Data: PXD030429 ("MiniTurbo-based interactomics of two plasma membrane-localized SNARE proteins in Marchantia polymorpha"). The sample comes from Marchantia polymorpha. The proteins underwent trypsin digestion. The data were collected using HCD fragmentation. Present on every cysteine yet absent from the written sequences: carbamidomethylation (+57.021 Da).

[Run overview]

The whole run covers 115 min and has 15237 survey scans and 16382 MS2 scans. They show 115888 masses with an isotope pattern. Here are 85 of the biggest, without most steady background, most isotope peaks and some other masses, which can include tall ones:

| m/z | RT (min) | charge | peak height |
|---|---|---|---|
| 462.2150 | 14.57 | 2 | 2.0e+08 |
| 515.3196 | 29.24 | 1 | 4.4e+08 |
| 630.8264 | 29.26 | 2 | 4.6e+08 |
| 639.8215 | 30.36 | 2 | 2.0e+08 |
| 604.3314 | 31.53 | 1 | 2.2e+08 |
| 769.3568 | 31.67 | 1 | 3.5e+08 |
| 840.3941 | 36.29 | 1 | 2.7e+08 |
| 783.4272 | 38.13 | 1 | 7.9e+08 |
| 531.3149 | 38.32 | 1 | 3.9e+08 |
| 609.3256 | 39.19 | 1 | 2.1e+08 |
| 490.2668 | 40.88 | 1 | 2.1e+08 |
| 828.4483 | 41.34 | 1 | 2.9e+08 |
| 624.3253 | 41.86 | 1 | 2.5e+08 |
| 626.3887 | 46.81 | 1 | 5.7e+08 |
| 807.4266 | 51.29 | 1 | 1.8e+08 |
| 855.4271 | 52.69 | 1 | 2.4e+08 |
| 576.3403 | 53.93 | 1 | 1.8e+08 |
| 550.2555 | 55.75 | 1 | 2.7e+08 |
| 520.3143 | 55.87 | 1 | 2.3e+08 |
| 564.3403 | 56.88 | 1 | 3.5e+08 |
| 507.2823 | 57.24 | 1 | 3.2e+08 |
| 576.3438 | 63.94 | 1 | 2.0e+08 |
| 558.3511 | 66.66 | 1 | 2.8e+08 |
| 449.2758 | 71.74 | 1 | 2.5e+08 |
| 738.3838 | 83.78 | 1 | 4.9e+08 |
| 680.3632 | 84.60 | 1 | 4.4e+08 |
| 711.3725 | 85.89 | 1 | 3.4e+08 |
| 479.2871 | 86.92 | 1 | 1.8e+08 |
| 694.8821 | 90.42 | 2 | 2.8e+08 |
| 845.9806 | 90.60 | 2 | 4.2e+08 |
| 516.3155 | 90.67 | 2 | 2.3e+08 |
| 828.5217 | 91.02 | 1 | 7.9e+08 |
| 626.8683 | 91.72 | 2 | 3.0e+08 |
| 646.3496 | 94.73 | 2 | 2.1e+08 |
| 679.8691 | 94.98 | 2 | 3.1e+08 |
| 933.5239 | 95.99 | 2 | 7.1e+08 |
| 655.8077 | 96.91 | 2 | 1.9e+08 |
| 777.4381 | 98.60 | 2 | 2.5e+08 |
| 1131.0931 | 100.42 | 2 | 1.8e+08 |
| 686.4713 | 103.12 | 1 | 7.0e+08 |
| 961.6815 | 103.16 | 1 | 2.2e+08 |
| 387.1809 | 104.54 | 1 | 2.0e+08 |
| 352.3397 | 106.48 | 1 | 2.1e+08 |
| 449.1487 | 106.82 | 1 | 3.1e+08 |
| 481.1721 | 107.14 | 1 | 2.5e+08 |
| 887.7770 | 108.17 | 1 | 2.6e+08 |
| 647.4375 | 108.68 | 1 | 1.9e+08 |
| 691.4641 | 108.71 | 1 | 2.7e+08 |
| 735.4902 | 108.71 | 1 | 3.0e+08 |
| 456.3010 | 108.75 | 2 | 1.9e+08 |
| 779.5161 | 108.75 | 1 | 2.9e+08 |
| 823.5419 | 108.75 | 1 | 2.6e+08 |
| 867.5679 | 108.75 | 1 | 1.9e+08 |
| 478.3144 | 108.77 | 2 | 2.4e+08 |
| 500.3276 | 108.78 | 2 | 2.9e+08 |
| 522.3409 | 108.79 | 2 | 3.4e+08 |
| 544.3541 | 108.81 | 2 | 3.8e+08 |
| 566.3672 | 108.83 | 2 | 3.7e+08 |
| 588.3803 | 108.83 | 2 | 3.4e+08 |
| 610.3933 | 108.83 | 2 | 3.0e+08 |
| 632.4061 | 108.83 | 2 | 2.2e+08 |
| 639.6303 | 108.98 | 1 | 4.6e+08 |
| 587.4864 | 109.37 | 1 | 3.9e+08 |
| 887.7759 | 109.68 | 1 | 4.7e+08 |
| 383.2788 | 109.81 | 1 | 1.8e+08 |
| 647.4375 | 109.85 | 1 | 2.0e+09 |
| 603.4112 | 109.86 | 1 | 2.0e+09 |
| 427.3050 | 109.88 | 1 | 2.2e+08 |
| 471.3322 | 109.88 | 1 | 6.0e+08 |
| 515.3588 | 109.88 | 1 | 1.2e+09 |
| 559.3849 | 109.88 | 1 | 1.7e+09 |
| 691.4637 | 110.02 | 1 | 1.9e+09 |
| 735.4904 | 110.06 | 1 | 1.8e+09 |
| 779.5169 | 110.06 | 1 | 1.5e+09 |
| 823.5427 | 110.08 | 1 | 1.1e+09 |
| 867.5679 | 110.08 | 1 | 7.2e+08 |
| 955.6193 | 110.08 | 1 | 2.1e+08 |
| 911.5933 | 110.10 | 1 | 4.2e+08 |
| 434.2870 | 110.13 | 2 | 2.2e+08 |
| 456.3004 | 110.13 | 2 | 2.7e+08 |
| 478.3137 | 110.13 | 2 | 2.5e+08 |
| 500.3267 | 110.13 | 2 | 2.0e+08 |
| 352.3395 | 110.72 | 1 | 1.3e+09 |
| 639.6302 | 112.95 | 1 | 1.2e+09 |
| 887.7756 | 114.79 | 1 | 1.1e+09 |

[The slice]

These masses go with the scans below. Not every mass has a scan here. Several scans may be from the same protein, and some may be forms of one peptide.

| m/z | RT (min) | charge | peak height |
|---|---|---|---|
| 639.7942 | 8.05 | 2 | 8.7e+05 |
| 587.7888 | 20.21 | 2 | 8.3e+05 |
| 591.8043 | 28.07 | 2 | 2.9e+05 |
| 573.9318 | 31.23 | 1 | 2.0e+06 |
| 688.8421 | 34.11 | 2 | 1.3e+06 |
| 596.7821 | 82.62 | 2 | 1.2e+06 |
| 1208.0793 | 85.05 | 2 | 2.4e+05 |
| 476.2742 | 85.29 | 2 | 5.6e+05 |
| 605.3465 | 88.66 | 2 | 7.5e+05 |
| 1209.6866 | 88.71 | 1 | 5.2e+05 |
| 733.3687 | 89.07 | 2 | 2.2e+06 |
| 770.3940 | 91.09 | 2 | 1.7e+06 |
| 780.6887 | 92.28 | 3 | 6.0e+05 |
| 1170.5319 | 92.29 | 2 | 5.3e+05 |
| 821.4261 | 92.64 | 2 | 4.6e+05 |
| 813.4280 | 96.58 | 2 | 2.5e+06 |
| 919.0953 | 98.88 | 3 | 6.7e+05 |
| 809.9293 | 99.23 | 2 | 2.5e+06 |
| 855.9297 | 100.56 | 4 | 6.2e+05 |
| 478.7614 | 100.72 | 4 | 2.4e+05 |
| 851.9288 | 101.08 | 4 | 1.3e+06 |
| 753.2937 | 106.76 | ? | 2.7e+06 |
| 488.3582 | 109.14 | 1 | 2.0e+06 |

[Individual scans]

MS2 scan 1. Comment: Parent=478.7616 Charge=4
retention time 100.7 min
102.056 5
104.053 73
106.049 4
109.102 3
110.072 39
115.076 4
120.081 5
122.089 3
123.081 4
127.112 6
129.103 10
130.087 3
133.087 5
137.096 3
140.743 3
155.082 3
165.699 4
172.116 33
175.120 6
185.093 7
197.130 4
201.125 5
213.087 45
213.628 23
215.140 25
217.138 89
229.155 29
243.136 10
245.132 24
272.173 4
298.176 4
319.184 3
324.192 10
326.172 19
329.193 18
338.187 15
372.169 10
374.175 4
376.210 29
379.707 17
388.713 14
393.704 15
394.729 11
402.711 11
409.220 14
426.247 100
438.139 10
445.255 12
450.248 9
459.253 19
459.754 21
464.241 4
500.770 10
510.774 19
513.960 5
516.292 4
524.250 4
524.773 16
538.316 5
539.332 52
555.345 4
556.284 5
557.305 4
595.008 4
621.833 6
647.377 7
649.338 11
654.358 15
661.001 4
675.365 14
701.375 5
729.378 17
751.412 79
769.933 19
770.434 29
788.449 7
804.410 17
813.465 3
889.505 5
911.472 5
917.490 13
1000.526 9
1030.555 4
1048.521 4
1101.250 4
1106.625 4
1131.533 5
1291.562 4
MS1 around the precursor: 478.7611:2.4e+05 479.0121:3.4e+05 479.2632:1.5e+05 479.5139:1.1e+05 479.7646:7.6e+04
Putative peptide: MLEPNRLGHIPDLPGPR
Confidence: 0.99
Lower-ranked matches: none
Fragment assignments: [(102.056, "E immonium"), (104.053, "M immonium"), (110.072, "H immonium"), (155.082, "internal PG"), (175.120, "y1"), (185.093, "internal PD-CO"), (213.087, "internal PD"), (213.628, "y4++"), (215.140, "internal LE-CO"), (217.138, "a2"), (243.136, "internal LE"), (245.132, "b2"), (272.173, "y2"), (326.172, "internal IPD"), (329.193, "y3"), (374.175, "b3"), (376.210, "y7++"), (409.220, "y4-NH3"), (426.247, "y4"), (524.773, "b9++"), (539.332, "y5"), (654.358, "y6"), (675.365, "internal PNRLGH"), (751.412, "y7"), (769.933, "y14++"), (770.434, "y14++ isotope"), (911.472, "b8")]

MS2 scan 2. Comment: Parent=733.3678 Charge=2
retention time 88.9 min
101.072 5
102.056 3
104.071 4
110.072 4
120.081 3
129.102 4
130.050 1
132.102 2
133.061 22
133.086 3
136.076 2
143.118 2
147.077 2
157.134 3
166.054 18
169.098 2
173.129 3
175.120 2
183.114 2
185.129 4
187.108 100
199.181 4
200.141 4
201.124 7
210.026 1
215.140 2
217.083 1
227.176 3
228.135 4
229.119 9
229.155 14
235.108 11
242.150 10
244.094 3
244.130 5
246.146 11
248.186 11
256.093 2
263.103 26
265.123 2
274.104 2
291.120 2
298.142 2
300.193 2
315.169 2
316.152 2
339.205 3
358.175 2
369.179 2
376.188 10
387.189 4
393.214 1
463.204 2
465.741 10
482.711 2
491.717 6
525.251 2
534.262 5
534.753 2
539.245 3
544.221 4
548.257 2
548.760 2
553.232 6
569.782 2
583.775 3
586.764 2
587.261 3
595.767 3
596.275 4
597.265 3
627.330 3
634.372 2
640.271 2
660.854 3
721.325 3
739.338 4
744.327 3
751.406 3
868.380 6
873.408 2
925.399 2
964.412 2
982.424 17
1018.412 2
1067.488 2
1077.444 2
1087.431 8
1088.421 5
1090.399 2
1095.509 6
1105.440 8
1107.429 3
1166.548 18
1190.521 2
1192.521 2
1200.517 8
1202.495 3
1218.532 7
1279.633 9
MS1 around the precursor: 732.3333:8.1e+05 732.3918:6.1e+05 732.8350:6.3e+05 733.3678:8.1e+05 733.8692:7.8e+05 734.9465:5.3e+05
Putative peptide: GAHTADSVEGGIAIPA
Confidence: 0.99
Lower-ranked matches: none
Fragment assignments: [(101.072, "a2"), (102.056, "E immonium"), (110.072, "H immonium"), (169.098, "y2-H2O"), (187.108, "y2"), (228.135, "internal GGI"), (242.150, "internal GIA"), (244.094, "internal EGG"), (256.093, "internal ADS-H2O"), (274.104, "internal ADS"), (298.142, "internal SVE-H2O"), (300.193, "y3"), (316.152, "internal SVE"), (463.204, "b10++"), (482.711, "b11-H2O++"), (491.717, "b11++"), (548.257, "b12++"), (548.760, "b12++ isotope"), (553.232, "b6"), (583.775, "b13++"), (640.271, "b7"), (721.325, "b8-H2O"), (739.338, "b8"), (868.380, "b9"), (925.399, "b10"), (964.412, "b11-H2O"), (982.424, "b11"), (1095.509, "b12"), (1166.548, "b13"), (1279.633, "b14")]

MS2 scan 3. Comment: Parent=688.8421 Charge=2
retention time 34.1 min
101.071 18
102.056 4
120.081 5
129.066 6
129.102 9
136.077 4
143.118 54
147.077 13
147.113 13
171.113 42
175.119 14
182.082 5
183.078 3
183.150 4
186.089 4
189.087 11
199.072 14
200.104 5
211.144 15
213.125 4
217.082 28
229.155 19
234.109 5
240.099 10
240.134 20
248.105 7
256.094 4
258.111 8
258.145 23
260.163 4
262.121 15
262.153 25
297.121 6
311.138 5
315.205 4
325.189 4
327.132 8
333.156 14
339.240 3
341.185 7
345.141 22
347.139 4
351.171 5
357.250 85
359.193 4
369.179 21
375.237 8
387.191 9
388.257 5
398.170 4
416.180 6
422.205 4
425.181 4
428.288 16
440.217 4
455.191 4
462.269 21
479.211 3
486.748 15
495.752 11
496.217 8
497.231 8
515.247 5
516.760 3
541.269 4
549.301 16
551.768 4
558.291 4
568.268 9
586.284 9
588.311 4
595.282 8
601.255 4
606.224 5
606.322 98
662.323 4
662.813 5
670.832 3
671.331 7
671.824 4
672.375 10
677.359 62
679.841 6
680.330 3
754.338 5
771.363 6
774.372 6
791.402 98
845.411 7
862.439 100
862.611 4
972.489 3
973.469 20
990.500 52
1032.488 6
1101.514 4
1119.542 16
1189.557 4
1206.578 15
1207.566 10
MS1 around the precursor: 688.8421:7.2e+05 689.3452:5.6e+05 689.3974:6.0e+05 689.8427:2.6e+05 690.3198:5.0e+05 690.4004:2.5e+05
Putative peptide: GLSEQANAGSSLSR
Confidence: 0.99
Lower-ranked matches: none
Fragment assignments: [(101.071, "Q immonium"), (102.056, "E immonium"), (129.066, "internal AG"), (143.118, "a2"), (171.113, "b2"), (175.119, "y1"), (186.089, "internal AN"), (189.087, "internal SE-CO"), (199.072, "internal SE-H2O"), (200.104, "internal QA"), (217.082, "internal SE"), (240.099, "internal EQ-H2O"), (240.134, "b3-H2O"), (258.111, "internal EQ"), (258.145, "b3"), (262.153, "y2"), (327.132, "internal SEQ-H2O"), (345.141, "internal SEQ"), (359.193, "a4"), (369.179, "b4-H2O"), (375.237, "y3"), (387.191, "b4"), (416.180, "internal SEQA"), (462.269, "y4"), (486.748, "y10-H2O++"), (495.752, "y10++"), (497.231, "b5-H2O"), (515.247, "b5"), (549.301, "y5"), (558.291, "a6"), (568.268, "b6-H2O"), (586.284, "b6"), (588.311, "y6-H2O"), (595.282, "y12-NH3++"), (606.322, "y6"), (677.359, "y7"), (679.841, "parent-H2O++"), (680.330, "parent-NH3++"), (754.338, "b8-NH3"), (771.363, "b8"), (774.372, "y8-NH3"), (791.402, "y8"), (845.411, "y9-NH3"), (862.439, "y9"), (972.489, "y10-H2O"), (973.469, "y10-NH3"), (990.500, "y10"), (1119.542, "y11"), (1189.557, "y12-NH3"), (1206.578, "y12")]

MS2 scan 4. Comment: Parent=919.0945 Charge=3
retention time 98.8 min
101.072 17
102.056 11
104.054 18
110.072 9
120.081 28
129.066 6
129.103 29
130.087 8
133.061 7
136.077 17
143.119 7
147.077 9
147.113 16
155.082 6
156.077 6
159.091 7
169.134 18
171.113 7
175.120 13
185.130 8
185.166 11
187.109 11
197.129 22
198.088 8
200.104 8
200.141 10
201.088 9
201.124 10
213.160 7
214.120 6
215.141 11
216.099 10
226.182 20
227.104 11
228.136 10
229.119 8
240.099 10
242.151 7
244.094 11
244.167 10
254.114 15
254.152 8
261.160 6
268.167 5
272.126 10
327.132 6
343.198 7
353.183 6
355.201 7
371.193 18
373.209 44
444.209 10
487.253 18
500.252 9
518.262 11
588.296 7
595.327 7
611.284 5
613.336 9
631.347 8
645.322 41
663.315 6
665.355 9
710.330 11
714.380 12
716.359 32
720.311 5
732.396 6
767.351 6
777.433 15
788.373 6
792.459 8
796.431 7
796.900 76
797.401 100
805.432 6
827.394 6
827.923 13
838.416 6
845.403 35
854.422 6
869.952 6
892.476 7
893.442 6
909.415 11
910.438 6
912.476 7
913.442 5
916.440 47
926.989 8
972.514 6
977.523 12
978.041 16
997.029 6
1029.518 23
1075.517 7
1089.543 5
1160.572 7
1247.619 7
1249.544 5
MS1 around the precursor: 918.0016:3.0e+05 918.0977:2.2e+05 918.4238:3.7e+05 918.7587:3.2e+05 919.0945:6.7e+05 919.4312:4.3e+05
Putative peptide: SSPVFLTCEDIEQSMLAEAGTNPEK at M+2
Confidence: 0.98
Lower-ranked matches: none
Fragment assignments: [(101.072, "Q immonium"), (102.056, "E immonium"), (104.054, "M immonium"), (120.081, "F immonium"), (129.103, "y1-H2O"), (130.087, "y1-NH3"), (147.077, "a2"), (147.113, "y1"), (187.109, "y3++"), (254.114, "b3-H2O"), (272.126, "b3"), (343.198, "a4"), (353.183, "b4-H2O"), (355.201, "y3-H2O"), (371.193, "b4"), (373.209, "y3"), (487.253, "y4"), (500.252, "b5-H2O"), (518.262, "b5"), (588.296, "y5"), (613.336, "b6-H2O"), (631.347, "b6"), (645.322, "y6"), (714.380, "b7-H2O"), (716.359, "y7"), (732.396, "b7"), (827.394, "y8-H2O"), (845.403, "y8"), (916.440, "y9"), (1029.518, "y10"), (1160.572, "y11")]

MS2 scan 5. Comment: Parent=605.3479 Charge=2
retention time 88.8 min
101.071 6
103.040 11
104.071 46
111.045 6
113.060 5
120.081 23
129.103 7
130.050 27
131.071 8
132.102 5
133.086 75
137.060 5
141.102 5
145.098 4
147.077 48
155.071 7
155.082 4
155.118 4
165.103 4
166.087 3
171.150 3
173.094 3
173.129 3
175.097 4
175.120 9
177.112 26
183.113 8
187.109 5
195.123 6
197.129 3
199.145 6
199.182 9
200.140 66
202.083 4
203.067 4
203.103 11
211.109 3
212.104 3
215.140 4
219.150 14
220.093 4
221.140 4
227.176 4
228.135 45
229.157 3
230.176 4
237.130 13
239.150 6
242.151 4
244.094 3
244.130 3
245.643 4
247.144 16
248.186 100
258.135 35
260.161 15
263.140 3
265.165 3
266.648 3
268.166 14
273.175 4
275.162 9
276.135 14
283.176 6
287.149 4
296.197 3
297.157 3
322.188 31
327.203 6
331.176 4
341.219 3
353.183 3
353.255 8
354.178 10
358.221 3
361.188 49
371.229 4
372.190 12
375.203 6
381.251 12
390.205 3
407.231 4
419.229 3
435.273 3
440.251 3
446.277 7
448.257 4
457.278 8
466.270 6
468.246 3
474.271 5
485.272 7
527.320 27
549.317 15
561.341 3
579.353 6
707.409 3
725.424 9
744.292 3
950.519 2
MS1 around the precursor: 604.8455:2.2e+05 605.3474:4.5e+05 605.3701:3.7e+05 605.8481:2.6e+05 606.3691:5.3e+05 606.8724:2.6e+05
Putative peptide: NLSGIPTPGLIQ
Confidence: 0.99
Lower-ranked matches: none
Fragment assignments: [(101.071, "Q immonium"), (130.050, "y1-NH3"), (147.077, "y1"), (200.140, "a2"), (211.109, "b2-NH3"), (228.135, "b2"), (242.151, "y2-H2O"), (260.161, "y2"), (268.166, "internal GIP"), (297.157, "b3-H2O"), (353.183, "internal PTPG"), (354.178, "b4-H2O"), (371.229, "internal LSGI"), (372.190, "b4"), (381.251, "internal PGLI"), (457.278, "a5"), (466.270, "internal PTPGL"), (468.246, "b5-NH3"), (485.272, "b5"), (527.320, "y5"), (579.353, "internal PTPGLI"), (707.409, "y7-H2O"), (725.424, "y7")]

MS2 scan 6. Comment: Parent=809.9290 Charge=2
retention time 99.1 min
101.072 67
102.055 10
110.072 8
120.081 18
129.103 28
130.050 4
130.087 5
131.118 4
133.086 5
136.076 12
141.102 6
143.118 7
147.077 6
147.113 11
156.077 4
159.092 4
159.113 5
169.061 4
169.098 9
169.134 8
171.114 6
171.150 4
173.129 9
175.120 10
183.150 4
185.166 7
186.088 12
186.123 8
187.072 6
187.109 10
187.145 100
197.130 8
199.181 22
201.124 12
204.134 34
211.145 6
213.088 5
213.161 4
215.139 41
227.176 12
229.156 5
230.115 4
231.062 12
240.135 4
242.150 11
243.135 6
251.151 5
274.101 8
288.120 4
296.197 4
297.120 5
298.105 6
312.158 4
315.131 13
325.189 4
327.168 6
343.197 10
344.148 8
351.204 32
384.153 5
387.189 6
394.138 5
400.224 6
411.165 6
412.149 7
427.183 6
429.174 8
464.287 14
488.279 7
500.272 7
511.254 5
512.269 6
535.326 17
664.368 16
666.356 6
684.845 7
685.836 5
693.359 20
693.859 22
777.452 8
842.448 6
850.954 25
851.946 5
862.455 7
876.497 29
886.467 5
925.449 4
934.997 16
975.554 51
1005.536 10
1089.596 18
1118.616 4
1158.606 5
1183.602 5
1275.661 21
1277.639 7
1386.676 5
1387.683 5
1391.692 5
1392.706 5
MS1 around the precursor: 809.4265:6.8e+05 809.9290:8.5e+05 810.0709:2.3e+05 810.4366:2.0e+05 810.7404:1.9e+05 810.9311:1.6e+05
Putative peptide: TLQGENPTLEALFGK at M+1
Confidence: 0.99
Lower-ranked matches: none
Fragment assignments: [(101.072, "Q immonium"), (102.055, "E immonium"), (120.081, "F immonium"), (129.103, "y1-H2O"), (130.087, "y1-NH3"), (147.113, "y1"), (169.061, "internal GE-H2O"), (186.088, "internal QG"), (186.123, "y2-H2O"), (187.072, "internal GE"), (187.109, "y2-NH3"), (187.145, "a2"), (197.130, "b2-H2O"), (204.134, "y2"), (215.139, "b2"), (242.150, "internal LQ"), (243.135, "internal LE"), (297.120, "internal QGE-H2O"), (315.131, "internal QGE"), (325.189, "b3-H2O"), (343.197, "b3"), (351.204, "y3"), (400.224, "b4"), (429.174, "internal QGEN"), (464.287, "y4"), (488.279, "y9++"), (511.254, "b5-H2O"), (512.269, "internal PTLEA"), (535.326, "y5"), (664.368, "y6"), (693.359, "y13-H2O++"), (693.859, "y13-H2O++ isotope"), (777.452, "y7"), (975.554, "y9"), (1089.596, "y10"), (1275.661, "y12")]

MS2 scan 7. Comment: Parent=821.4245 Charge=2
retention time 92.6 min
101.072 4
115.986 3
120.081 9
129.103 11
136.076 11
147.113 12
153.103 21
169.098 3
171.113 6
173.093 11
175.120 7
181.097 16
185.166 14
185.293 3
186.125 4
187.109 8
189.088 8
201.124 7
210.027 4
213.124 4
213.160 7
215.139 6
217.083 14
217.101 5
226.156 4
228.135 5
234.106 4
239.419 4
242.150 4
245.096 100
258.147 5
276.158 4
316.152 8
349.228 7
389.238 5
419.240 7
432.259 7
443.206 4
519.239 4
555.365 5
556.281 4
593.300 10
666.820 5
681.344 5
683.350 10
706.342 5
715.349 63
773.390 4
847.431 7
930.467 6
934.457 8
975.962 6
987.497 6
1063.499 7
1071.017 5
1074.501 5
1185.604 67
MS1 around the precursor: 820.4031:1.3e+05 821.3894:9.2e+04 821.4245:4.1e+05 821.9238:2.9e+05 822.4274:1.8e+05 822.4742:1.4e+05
Putative peptide: VLPM[Oxidation]PTGPSLEDIEK
Confidence: 0.99
Lower-ranked matches: none
Fragment assignments: [(129.103, "y1-H2O"), (147.113, "y1"), (185.166, "a2"), (213.160, "b2"), (258.147, "y2-H2O"), (276.158, "y2"), (389.238, "y3"), (593.300, "y11++"), (666.820, "y12++"), (683.350, "y13-CH4SO++"), (706.342, "y13-H2O++"), (715.349, "y13++"), (930.467, "y8"), (987.497, "y9"), (1185.604, "y11")]
Another precursor seems to contribute: SEVASGEQPKDTGIESGGSDVGSLR [z=3] - y1 175.120, b2 217.083, b3 316.152, y4 432.259, y9 847.431, y10 934.457, y11 1063.499

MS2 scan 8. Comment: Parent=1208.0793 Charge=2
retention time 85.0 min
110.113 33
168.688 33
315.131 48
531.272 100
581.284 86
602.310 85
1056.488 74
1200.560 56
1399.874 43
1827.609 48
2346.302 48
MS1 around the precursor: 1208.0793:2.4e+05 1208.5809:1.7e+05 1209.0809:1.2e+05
Putative peptide: GQEVANSVTVTEGSPDLEAPVCR
Confidence: 0.60
Lower-ranked matches: none
Fragment assignments: [(315.131, "b3"), (531.272, "y4"), (602.310, "y5"), (1200.560, "y11")]

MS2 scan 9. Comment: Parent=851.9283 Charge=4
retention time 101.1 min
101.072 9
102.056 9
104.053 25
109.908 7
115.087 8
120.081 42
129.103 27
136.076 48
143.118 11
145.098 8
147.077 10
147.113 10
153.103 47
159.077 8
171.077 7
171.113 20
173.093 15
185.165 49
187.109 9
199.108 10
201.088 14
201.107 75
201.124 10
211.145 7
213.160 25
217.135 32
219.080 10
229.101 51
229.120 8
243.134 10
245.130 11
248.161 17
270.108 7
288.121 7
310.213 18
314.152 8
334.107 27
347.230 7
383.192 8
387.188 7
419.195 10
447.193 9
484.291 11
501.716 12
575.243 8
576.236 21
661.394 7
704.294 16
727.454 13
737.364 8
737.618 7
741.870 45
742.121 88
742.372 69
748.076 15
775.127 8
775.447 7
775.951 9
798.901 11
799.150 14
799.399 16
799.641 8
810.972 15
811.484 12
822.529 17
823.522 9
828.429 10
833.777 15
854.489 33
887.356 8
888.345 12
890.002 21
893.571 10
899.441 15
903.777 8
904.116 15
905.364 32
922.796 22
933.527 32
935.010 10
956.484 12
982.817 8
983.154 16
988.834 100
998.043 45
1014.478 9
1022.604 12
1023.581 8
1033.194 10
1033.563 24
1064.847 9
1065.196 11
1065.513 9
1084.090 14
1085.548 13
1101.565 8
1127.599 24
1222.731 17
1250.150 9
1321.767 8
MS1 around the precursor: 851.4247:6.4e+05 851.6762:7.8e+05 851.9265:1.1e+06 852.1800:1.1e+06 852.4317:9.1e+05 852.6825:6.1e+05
Putative peptide: VLPMPTGPSLEDIEKGLTANANAAADHEQSVTK
Confidence: 0.90
Lower-ranked matches: none
Fragment assignments: [(101.072, "Q immonium"), (102.056, "E immonium"), (104.053, "M immonium"), (129.103, "y1-H2O"), (147.113, "y1"), (185.165, "a2"), (213.160, "b2"), (248.161, "y2"), (310.213, "b3"), (347.230, "y3"), (828.429, "y7"), (899.441, "y18++"), (903.777, "y26+++"), (904.116, "y26+++ isotope"), (922.796, "y27+++"), (956.484, "y28+++"), (988.834, "y29+++"), (1014.478, "y9"), (1064.847, "y31+++")]

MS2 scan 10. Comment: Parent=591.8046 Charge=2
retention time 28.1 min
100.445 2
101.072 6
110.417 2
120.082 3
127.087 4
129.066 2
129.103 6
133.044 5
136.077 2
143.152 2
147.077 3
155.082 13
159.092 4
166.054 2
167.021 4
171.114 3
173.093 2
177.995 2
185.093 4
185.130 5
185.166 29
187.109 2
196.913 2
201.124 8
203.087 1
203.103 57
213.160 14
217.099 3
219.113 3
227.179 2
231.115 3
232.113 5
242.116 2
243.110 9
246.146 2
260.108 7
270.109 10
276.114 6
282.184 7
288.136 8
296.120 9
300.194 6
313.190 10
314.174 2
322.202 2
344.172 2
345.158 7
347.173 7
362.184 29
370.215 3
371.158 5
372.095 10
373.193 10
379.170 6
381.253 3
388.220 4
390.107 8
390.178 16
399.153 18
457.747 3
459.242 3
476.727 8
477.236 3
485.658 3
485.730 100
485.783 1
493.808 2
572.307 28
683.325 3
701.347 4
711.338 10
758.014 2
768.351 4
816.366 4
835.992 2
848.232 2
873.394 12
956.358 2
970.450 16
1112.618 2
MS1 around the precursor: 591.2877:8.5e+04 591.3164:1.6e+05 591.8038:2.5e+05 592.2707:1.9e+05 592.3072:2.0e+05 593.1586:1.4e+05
Putative peptide: VIPGDEPSKGPS
Confidence: 0.99
Lower-ranked matches: none
Fragment assignments: [(127.087, "internal PG-CO"), (155.082, "internal PG"), (185.093, "y2-H2O"), (185.166, "a2"), (203.103, "y2"), (213.160, "b2"), (242.116, "y3-H2O"), (270.109, "internal PGD"), (313.190, "internal PSK"), (370.215, "y4-H2O"), (388.220, "y4"), (399.153, "internal PGDE"), (476.727, "y10-H2O++"), (485.730, "y10++"), (572.307, "y6"), (701.347, "y7"), (816.366, "y8"), (873.394, "y9"), (970.450, "y10")]

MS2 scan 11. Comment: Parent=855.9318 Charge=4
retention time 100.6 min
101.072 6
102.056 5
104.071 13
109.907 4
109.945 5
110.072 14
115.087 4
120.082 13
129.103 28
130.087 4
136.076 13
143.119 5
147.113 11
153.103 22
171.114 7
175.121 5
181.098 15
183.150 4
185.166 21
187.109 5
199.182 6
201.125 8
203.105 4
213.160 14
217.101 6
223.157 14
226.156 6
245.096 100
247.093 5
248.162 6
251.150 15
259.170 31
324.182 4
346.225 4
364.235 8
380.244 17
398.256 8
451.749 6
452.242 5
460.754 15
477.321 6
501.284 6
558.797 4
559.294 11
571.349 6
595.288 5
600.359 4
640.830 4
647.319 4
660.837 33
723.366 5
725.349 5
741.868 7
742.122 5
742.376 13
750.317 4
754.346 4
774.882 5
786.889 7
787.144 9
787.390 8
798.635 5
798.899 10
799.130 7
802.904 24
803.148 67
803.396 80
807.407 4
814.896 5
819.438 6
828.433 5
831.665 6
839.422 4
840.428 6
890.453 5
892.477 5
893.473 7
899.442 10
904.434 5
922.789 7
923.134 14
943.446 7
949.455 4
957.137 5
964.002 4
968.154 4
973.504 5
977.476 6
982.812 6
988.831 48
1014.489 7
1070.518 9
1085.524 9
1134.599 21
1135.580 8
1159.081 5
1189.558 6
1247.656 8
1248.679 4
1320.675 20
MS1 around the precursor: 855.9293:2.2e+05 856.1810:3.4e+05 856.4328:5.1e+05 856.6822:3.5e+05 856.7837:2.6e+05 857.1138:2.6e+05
Against scan 9, this peptide measures about 16.01 Da heavier. The peaks in common include that scan's b2, y1, y2, y7, y9, y18++, y27+++ and y29+++.
Putative peptide: VLPM[Oxidation]PTGPSLEDIEKGLTANANAAADHEQSVTK
Confidence: 0.90
Lower-ranked matches: none
Fragment assignments: [(101.072, "Q immonium"), (102.056, "E immonium"), (110.072, "H immonium"), (129.103, "y1-H2O"), (130.087, "y1-NH3"), (147.113, "y1"), (185.166, "a2"), (213.160, "b2"), (248.162, "y2"), (723.366, "y21+++"), (828.433, "y7"), (899.442, "y18++"), (922.789, "y27+++"), (943.446, "y8"), (988.831, "y29+++"), (1014.489, "y9"), (1085.524, "y10")]

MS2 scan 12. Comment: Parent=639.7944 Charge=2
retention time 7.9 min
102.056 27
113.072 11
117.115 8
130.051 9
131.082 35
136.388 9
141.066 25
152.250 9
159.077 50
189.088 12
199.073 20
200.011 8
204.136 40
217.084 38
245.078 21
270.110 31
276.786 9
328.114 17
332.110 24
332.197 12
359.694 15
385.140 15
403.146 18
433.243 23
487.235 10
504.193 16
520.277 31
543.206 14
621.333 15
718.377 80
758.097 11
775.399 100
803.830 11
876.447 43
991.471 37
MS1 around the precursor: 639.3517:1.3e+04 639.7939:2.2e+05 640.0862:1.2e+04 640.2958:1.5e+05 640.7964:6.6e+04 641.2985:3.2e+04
Putative peptide: ASEDTGPTSTQGK
Confidence: 0.99
Lower-ranked matches: none
Fragment assignments: [(102.056, "E immonium"), (131.082, "a2"), (141.066, "b2-H2O"), (159.077, "b2"), (189.088, "internal TS"), (199.073, "internal SE-H2O"), (204.136, "y2"), (217.084, "internal SE"), (245.078, "internal ED"), (270.110, "b3-H2O"), (332.110, "internal SED"), (332.197, "y3"), (359.694, "y7++"), (385.140, "b4-H2O"), (403.146, "b4"), (433.243, "y4"), (487.235, "y10-H2O++"), (504.193, "b5"), (520.277, "y5"), (543.206, "b6-H2O"), (621.333, "y6"), (718.377, "y7"), (775.399, "y8"), (876.447, "y9"), (991.471, "y10")]

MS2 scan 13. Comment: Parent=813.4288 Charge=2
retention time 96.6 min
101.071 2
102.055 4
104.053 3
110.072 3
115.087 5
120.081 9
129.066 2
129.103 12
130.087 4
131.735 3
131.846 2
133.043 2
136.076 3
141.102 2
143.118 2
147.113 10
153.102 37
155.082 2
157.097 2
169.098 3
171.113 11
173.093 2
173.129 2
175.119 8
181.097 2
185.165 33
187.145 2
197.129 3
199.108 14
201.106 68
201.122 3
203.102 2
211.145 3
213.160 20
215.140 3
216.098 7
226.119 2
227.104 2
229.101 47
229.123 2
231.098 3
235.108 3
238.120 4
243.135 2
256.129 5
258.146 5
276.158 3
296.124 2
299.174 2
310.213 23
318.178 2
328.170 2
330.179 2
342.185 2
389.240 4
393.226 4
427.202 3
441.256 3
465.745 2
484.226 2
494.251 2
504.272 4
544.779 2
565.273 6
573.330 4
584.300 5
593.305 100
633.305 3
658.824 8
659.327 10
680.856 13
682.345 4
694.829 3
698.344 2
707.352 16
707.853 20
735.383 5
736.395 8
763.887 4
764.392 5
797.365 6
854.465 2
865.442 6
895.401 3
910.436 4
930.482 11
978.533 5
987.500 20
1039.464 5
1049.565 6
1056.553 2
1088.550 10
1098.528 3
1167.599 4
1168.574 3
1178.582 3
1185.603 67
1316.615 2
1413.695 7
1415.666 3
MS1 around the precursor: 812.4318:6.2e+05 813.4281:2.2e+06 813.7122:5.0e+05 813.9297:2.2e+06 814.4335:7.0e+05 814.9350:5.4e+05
Against scan 7, the neutral mass is about 15.99 Da lighter. The peaks in common include that scan's b2, y1, y2, y3, y8, y9, y11 and y11++. Shifted by that mass, divided by the ion's charge: that scan's y12++ to 658.824, y13++ to 707.352.
Putative peptide: VLPMPTGPSLEDIEK
Confidence: 0.99
Lower-ranked matches: none
Fragment assignments: [(102.055, "E immonium"), (104.053, "M immonium"), (129.103, "y1-H2O"), (130.087, "y1-NH3"), (147.113, "y1"), (155.082, "internal GP"), (171.113, "internal PT-CO"), (173.129, "internal SL-CO"), (181.097, "internal PT-H2O"), (185.165, "a2"), (199.108, "internal PT"), (201.106, "internal PM-CO"), (201.122, "internal SL"), (211.145, "internal LP"), (213.160, "b2"), (229.101, "internal PM"), (238.120, "internal PTG-H2O"), (243.135, "internal LE"), (256.129, "internal PTG"), (258.146, "y2-H2O"), (276.158, "y2"), (310.213, "b3"), (342.185, "internal LPM"), (389.240, "y3"), (427.202, "internal PMPT"), (441.256, "b4"), (465.745, "y8++"), (484.226, "internal PMPTG"), (494.251, "y9++"), (504.272, "y4"), (544.779, "y10++"), (584.300, "y11-H2O++"), (593.305, "y11++"), (633.305, "y5"), (658.824, "y12++"), (659.327, "y12++ isotope"), (698.344, "y13-H2O++"), (707.352, "y13++"), (707.853, "y13++ isotope"), (763.887, "y14++"), (764.392, "y14++ isotope"), (930.482, "y8"), (987.500, "y9"), (1088.550, "y10"), (1167.599, "y11-H2O"), (1168.574, "y11-NH3"), (1185.603, "y11"), (1413.695, "y13")]
Another precursor seems to contribute: LTLGQINNPESACGSCGLGDAFR [z=3] - y1 175.119, b2 215.140, y3 393.226, y5 565.273, y7 735.383, y10 1039.464

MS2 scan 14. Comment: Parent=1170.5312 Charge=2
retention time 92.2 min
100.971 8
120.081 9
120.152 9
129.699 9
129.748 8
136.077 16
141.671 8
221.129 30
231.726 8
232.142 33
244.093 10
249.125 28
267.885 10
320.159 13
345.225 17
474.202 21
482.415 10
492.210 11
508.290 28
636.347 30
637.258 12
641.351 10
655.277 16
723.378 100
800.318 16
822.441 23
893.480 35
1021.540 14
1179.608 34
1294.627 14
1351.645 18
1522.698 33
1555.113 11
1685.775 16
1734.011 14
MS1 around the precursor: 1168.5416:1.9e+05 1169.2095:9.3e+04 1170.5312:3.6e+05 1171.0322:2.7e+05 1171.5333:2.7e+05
Putative peptide: TFAGDYYGNGDGTQAVSGAYLGR
Confidence: 0.99
Lower-ranked matches: none
Fragment assignments: [(120.081, "F immonium"), (136.077, "Y immonium"), (221.129, "a2"), (232.142, "y2"), (244.093, "internal AGD"), (249.125, "b2"), (320.159, "b3"), (345.225, "y3"), (474.202, "b5-H2O"), (492.210, "b5"), (508.290, "y4"), (636.347, "y6"), (637.258, "b6-H2O"), (655.277, "b6"), (723.378, "y7"), (800.318, "b7-H2O"), (822.441, "y8"), (893.480, "y9"), (1021.540, "y10"), (1179.608, "y12"), (1294.627, "y13"), (1351.645, "y14"), (1522.698, "y16"), (1685.775, "y17")]

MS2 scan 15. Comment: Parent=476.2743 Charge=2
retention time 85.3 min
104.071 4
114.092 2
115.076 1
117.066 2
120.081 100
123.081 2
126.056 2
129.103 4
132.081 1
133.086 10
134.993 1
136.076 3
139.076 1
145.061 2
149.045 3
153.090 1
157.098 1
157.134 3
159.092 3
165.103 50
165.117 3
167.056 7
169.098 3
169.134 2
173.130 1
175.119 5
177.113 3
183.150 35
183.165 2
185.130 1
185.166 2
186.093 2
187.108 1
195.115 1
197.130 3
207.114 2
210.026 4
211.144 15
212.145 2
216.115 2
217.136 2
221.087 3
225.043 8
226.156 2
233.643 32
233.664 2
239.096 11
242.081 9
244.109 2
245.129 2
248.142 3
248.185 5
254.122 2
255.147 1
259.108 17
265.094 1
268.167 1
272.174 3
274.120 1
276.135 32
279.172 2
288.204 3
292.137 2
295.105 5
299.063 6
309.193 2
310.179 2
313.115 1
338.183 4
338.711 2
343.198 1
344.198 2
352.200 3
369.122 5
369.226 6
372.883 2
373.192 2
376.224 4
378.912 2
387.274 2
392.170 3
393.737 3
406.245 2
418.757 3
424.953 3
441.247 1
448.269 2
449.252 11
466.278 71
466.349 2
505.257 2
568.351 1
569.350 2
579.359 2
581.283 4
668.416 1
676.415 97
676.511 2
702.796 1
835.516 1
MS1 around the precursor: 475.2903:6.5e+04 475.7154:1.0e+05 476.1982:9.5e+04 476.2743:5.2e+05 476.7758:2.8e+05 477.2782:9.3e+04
Putative peptide: FQPIPPPR
Confidence: 0.99
Lower-ranked matches: none
Fragment assignments: [(120.081, "F immonium"), (175.119, "y1"), (183.150, "internal PI-CO"), (195.115, "internal PP"), (211.144, "internal PI"), (212.145, "internal PI isotope"), (233.643, "y4++"), (248.142, "a2"), (255.147, "y2-NH3"), (259.108, "b2-NH3"), (272.174, "y2"), (276.135, "b2"), (338.711, "y6++"), (352.200, "y3-NH3"), (369.226, "y3"), (373.192, "b3"), (448.269, "y4-H2O"), (449.252, "y4-NH3"), (466.278, "y4"), (579.359, "y5"), (676.415, "y6")]

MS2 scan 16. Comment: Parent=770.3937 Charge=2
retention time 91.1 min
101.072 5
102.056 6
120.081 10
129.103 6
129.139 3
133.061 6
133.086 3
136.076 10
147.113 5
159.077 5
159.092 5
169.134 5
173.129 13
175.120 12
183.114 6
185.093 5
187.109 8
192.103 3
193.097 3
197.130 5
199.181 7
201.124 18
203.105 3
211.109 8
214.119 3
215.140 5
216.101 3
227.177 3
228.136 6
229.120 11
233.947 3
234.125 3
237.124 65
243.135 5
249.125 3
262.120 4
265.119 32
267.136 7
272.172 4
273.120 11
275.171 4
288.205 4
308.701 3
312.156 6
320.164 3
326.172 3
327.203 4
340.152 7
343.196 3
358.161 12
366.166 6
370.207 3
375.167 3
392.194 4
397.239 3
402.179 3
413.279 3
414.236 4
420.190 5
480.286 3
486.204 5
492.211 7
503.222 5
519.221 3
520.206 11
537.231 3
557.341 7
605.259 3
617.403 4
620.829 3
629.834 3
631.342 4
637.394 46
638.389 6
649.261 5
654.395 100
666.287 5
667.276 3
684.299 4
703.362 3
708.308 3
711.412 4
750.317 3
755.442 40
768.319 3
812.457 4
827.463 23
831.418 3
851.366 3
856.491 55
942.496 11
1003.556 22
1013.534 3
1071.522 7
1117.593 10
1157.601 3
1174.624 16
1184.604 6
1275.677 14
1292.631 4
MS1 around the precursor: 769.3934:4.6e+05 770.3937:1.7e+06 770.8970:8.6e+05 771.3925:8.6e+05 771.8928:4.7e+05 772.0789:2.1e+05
Putative peptide: TYTGNFTTPPTALR
Confidence: 0.99
Lower-ranked matches: none
Fragment assignments: [(120.081, "F immonium"), (136.076, "Y immonium"), (159.077, "internal TG"), (175.120, "y1"), (185.093, "internal TT-H2O"), (203.105, "internal TT"), (234.125, "internal NF-CO"), (237.124, "a2"), (249.125, "internal FT"), (262.120, "internal NF"), (265.119, "b2"), (273.120, "internal TGN"), (288.205, "y2"), (366.166, "b3"), (420.190, "internal TGNF"), (480.286, "internal PPTAL"), (519.221, "b5-H2O"), (520.206, "b5-NH3"), (537.231, "b5"), (557.341, "y5"), (654.395, "y6"), (666.287, "b6-H2O"), (667.276, "b6-NH3"), (684.299, "b6"), (755.442, "y7"), (768.319, "b7-NH3"), (856.491, "y8"), (1003.556, "y9"), (1117.593, "y10"), (1157.601, "y11-NH3"), (1174.624, "y11"), (1275.677, "y12")]

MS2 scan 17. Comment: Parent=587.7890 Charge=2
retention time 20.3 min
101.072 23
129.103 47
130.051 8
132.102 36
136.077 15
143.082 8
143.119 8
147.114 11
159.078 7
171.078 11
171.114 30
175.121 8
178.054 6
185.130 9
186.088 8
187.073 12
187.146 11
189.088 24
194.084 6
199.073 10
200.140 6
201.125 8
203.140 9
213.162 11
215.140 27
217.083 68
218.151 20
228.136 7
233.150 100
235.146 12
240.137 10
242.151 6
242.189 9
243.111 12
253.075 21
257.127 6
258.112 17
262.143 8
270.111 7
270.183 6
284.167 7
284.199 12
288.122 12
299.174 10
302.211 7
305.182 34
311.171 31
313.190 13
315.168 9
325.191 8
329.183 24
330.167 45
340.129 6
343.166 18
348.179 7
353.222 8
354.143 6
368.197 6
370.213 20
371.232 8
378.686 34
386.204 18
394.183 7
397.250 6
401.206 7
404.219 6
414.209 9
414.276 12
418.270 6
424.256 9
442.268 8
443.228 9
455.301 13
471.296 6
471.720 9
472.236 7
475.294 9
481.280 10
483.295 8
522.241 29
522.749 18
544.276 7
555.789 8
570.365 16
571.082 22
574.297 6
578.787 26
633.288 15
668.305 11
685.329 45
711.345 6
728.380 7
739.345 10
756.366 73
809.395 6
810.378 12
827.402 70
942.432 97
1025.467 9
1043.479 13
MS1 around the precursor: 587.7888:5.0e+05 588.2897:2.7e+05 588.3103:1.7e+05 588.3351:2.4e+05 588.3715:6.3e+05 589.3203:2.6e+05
Putative peptide: KGEQGGQAADTL
Confidence: 0.99
Lower-ranked matches: none
Fragment assignments: [(101.072, "Q immonium"), (132.102, "y1"), (143.082, "internal AA"), (159.078, "internal GE-CO"), (186.088, "internal QG"), (187.073, "internal GE"), (189.088, "internal DT-CO"), (199.073, "internal DT-H2O"), (215.140, "y2-H2O"), (217.083, "internal DT"), (233.150, "y2"), (243.111, "internal QGG"), (257.127, "internal GQA"), (258.112, "internal EQ"), (270.111, "internal ADT-H2O"), (288.122, "internal ADT"), (315.168, "b3"), (330.167, "y3-H2O"), (343.166, "b7++"), (348.179, "y3"), (378.686, "b8++"), (401.206, "y4-H2O"), (414.209, "b9++"), (443.228, "b4"), (471.720, "b10++"), (522.241, "b11++"), (578.787, "parent-H2O++"), (668.305, "b7-NH3"), (685.329, "b7"), (739.345, "b8-NH3"), (756.366, "b8"), (809.395, "b9-H2O"), (810.378, "b9-NH3"), (827.402, "b9"), (942.432, "b10"), (1025.467, "b11-H2O"), (1043.479, "b11")]

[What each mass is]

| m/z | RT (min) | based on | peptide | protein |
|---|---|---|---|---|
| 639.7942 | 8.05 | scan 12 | ASEDTGPTSTQGK | Uncharacterized protein (A0A2R6XJ02) |
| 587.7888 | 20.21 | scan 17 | KGEQGGQAADTL | Uncharacterized protein (A0A2R6XJ02) |
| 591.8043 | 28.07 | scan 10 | VIPGDEPSKGPS | Uncharacterized protein (A0A2R6XJ02) |
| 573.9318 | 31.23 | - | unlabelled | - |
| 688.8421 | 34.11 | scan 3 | GLSEQANAGSSLSR | Uncharacterized protein (A0A2R6XJ02) |
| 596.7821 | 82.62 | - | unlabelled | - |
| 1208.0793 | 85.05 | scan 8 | GQEVANSVTVTEGSPDLEAPVCR (uncertain) | Uncharacterized protein (A0A2R6XJ02), if the peptide is right |
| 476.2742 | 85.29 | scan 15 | FQPIPPPR | Uncharacterized protein (A0A2R6XJ02) |
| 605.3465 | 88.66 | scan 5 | NLSGIPTPGLIQ | Uncharacterized protein (A0A2R6XJ02) |
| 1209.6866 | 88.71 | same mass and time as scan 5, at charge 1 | NLSGIPTPGLIQ | Uncharacterized protein (A0A2R6XJ02) |
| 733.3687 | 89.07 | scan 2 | GAHTADSVEGGIAIPA | Uncharacterized protein (A0A2R6XJ02) |
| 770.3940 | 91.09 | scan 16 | TYTGNFTTPPTALR | Uncharacterized protein (A0A2R6XJ02) |
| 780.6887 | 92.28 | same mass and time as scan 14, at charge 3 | TFAGDYYGNGDGTQAVSGAYLGR | Uncharacterized protein (A0A2R6XJ02) |
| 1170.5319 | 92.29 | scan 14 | TFAGDYYGNGDGTQAVSGAYLGR | Uncharacterized protein (A0A2R6XJ02) |
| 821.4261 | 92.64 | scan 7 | VLPM[Oxidation]PTGPSLEDIEK | Uncharacterized protein (A0A2R6XJ02) |
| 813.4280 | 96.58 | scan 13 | VLPMPTGPSLEDIEK | Uncharacterized protein (A0A2R6XJ02) |
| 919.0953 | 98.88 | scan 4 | SSPVFLTCEDIEQSMLAEAGTNPEK at M+2 | Uncharacterized protein (A0A2R6XJ02) |
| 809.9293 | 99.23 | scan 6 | TLQGENPTLEALFGK at M+1 | Uncharacterized protein (A0A2R6XJ02) |
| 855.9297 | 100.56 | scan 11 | VLPM[Oxidation]PTGPSLEDIEKGLTANANAAADHEQSVTK | Uncharacterized protein (A0A2R6XJ02) |
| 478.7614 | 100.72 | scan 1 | MLEPNRLGHIPDLPGPR | Uncharacterized protein (A0A2R6XJ02) |
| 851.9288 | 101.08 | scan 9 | VLPMPTGPSLEDIEKGLTANANAAADHEQSVTK | Uncharacterized protein (A0A2R6XJ02) |
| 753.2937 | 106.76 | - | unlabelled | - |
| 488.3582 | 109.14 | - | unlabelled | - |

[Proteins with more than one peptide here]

- Scans 1, 2, 3, 4, 5, 6, 7, 9, 10, 11, 12, 13, 14, 15, 16 and 17: 14 peptides of Uncharacterized protein (MARPO_0012s0024, A0A2R6XJ02). These scans cover residues 59-74, 243-256, 686-718, 755-762, 769-793, 811-822, 884-898, 915-937, 973-989, 1099-1123, 1237-1250 and 1535-1546 of its 1561 residues. Scan 8 may belong here too.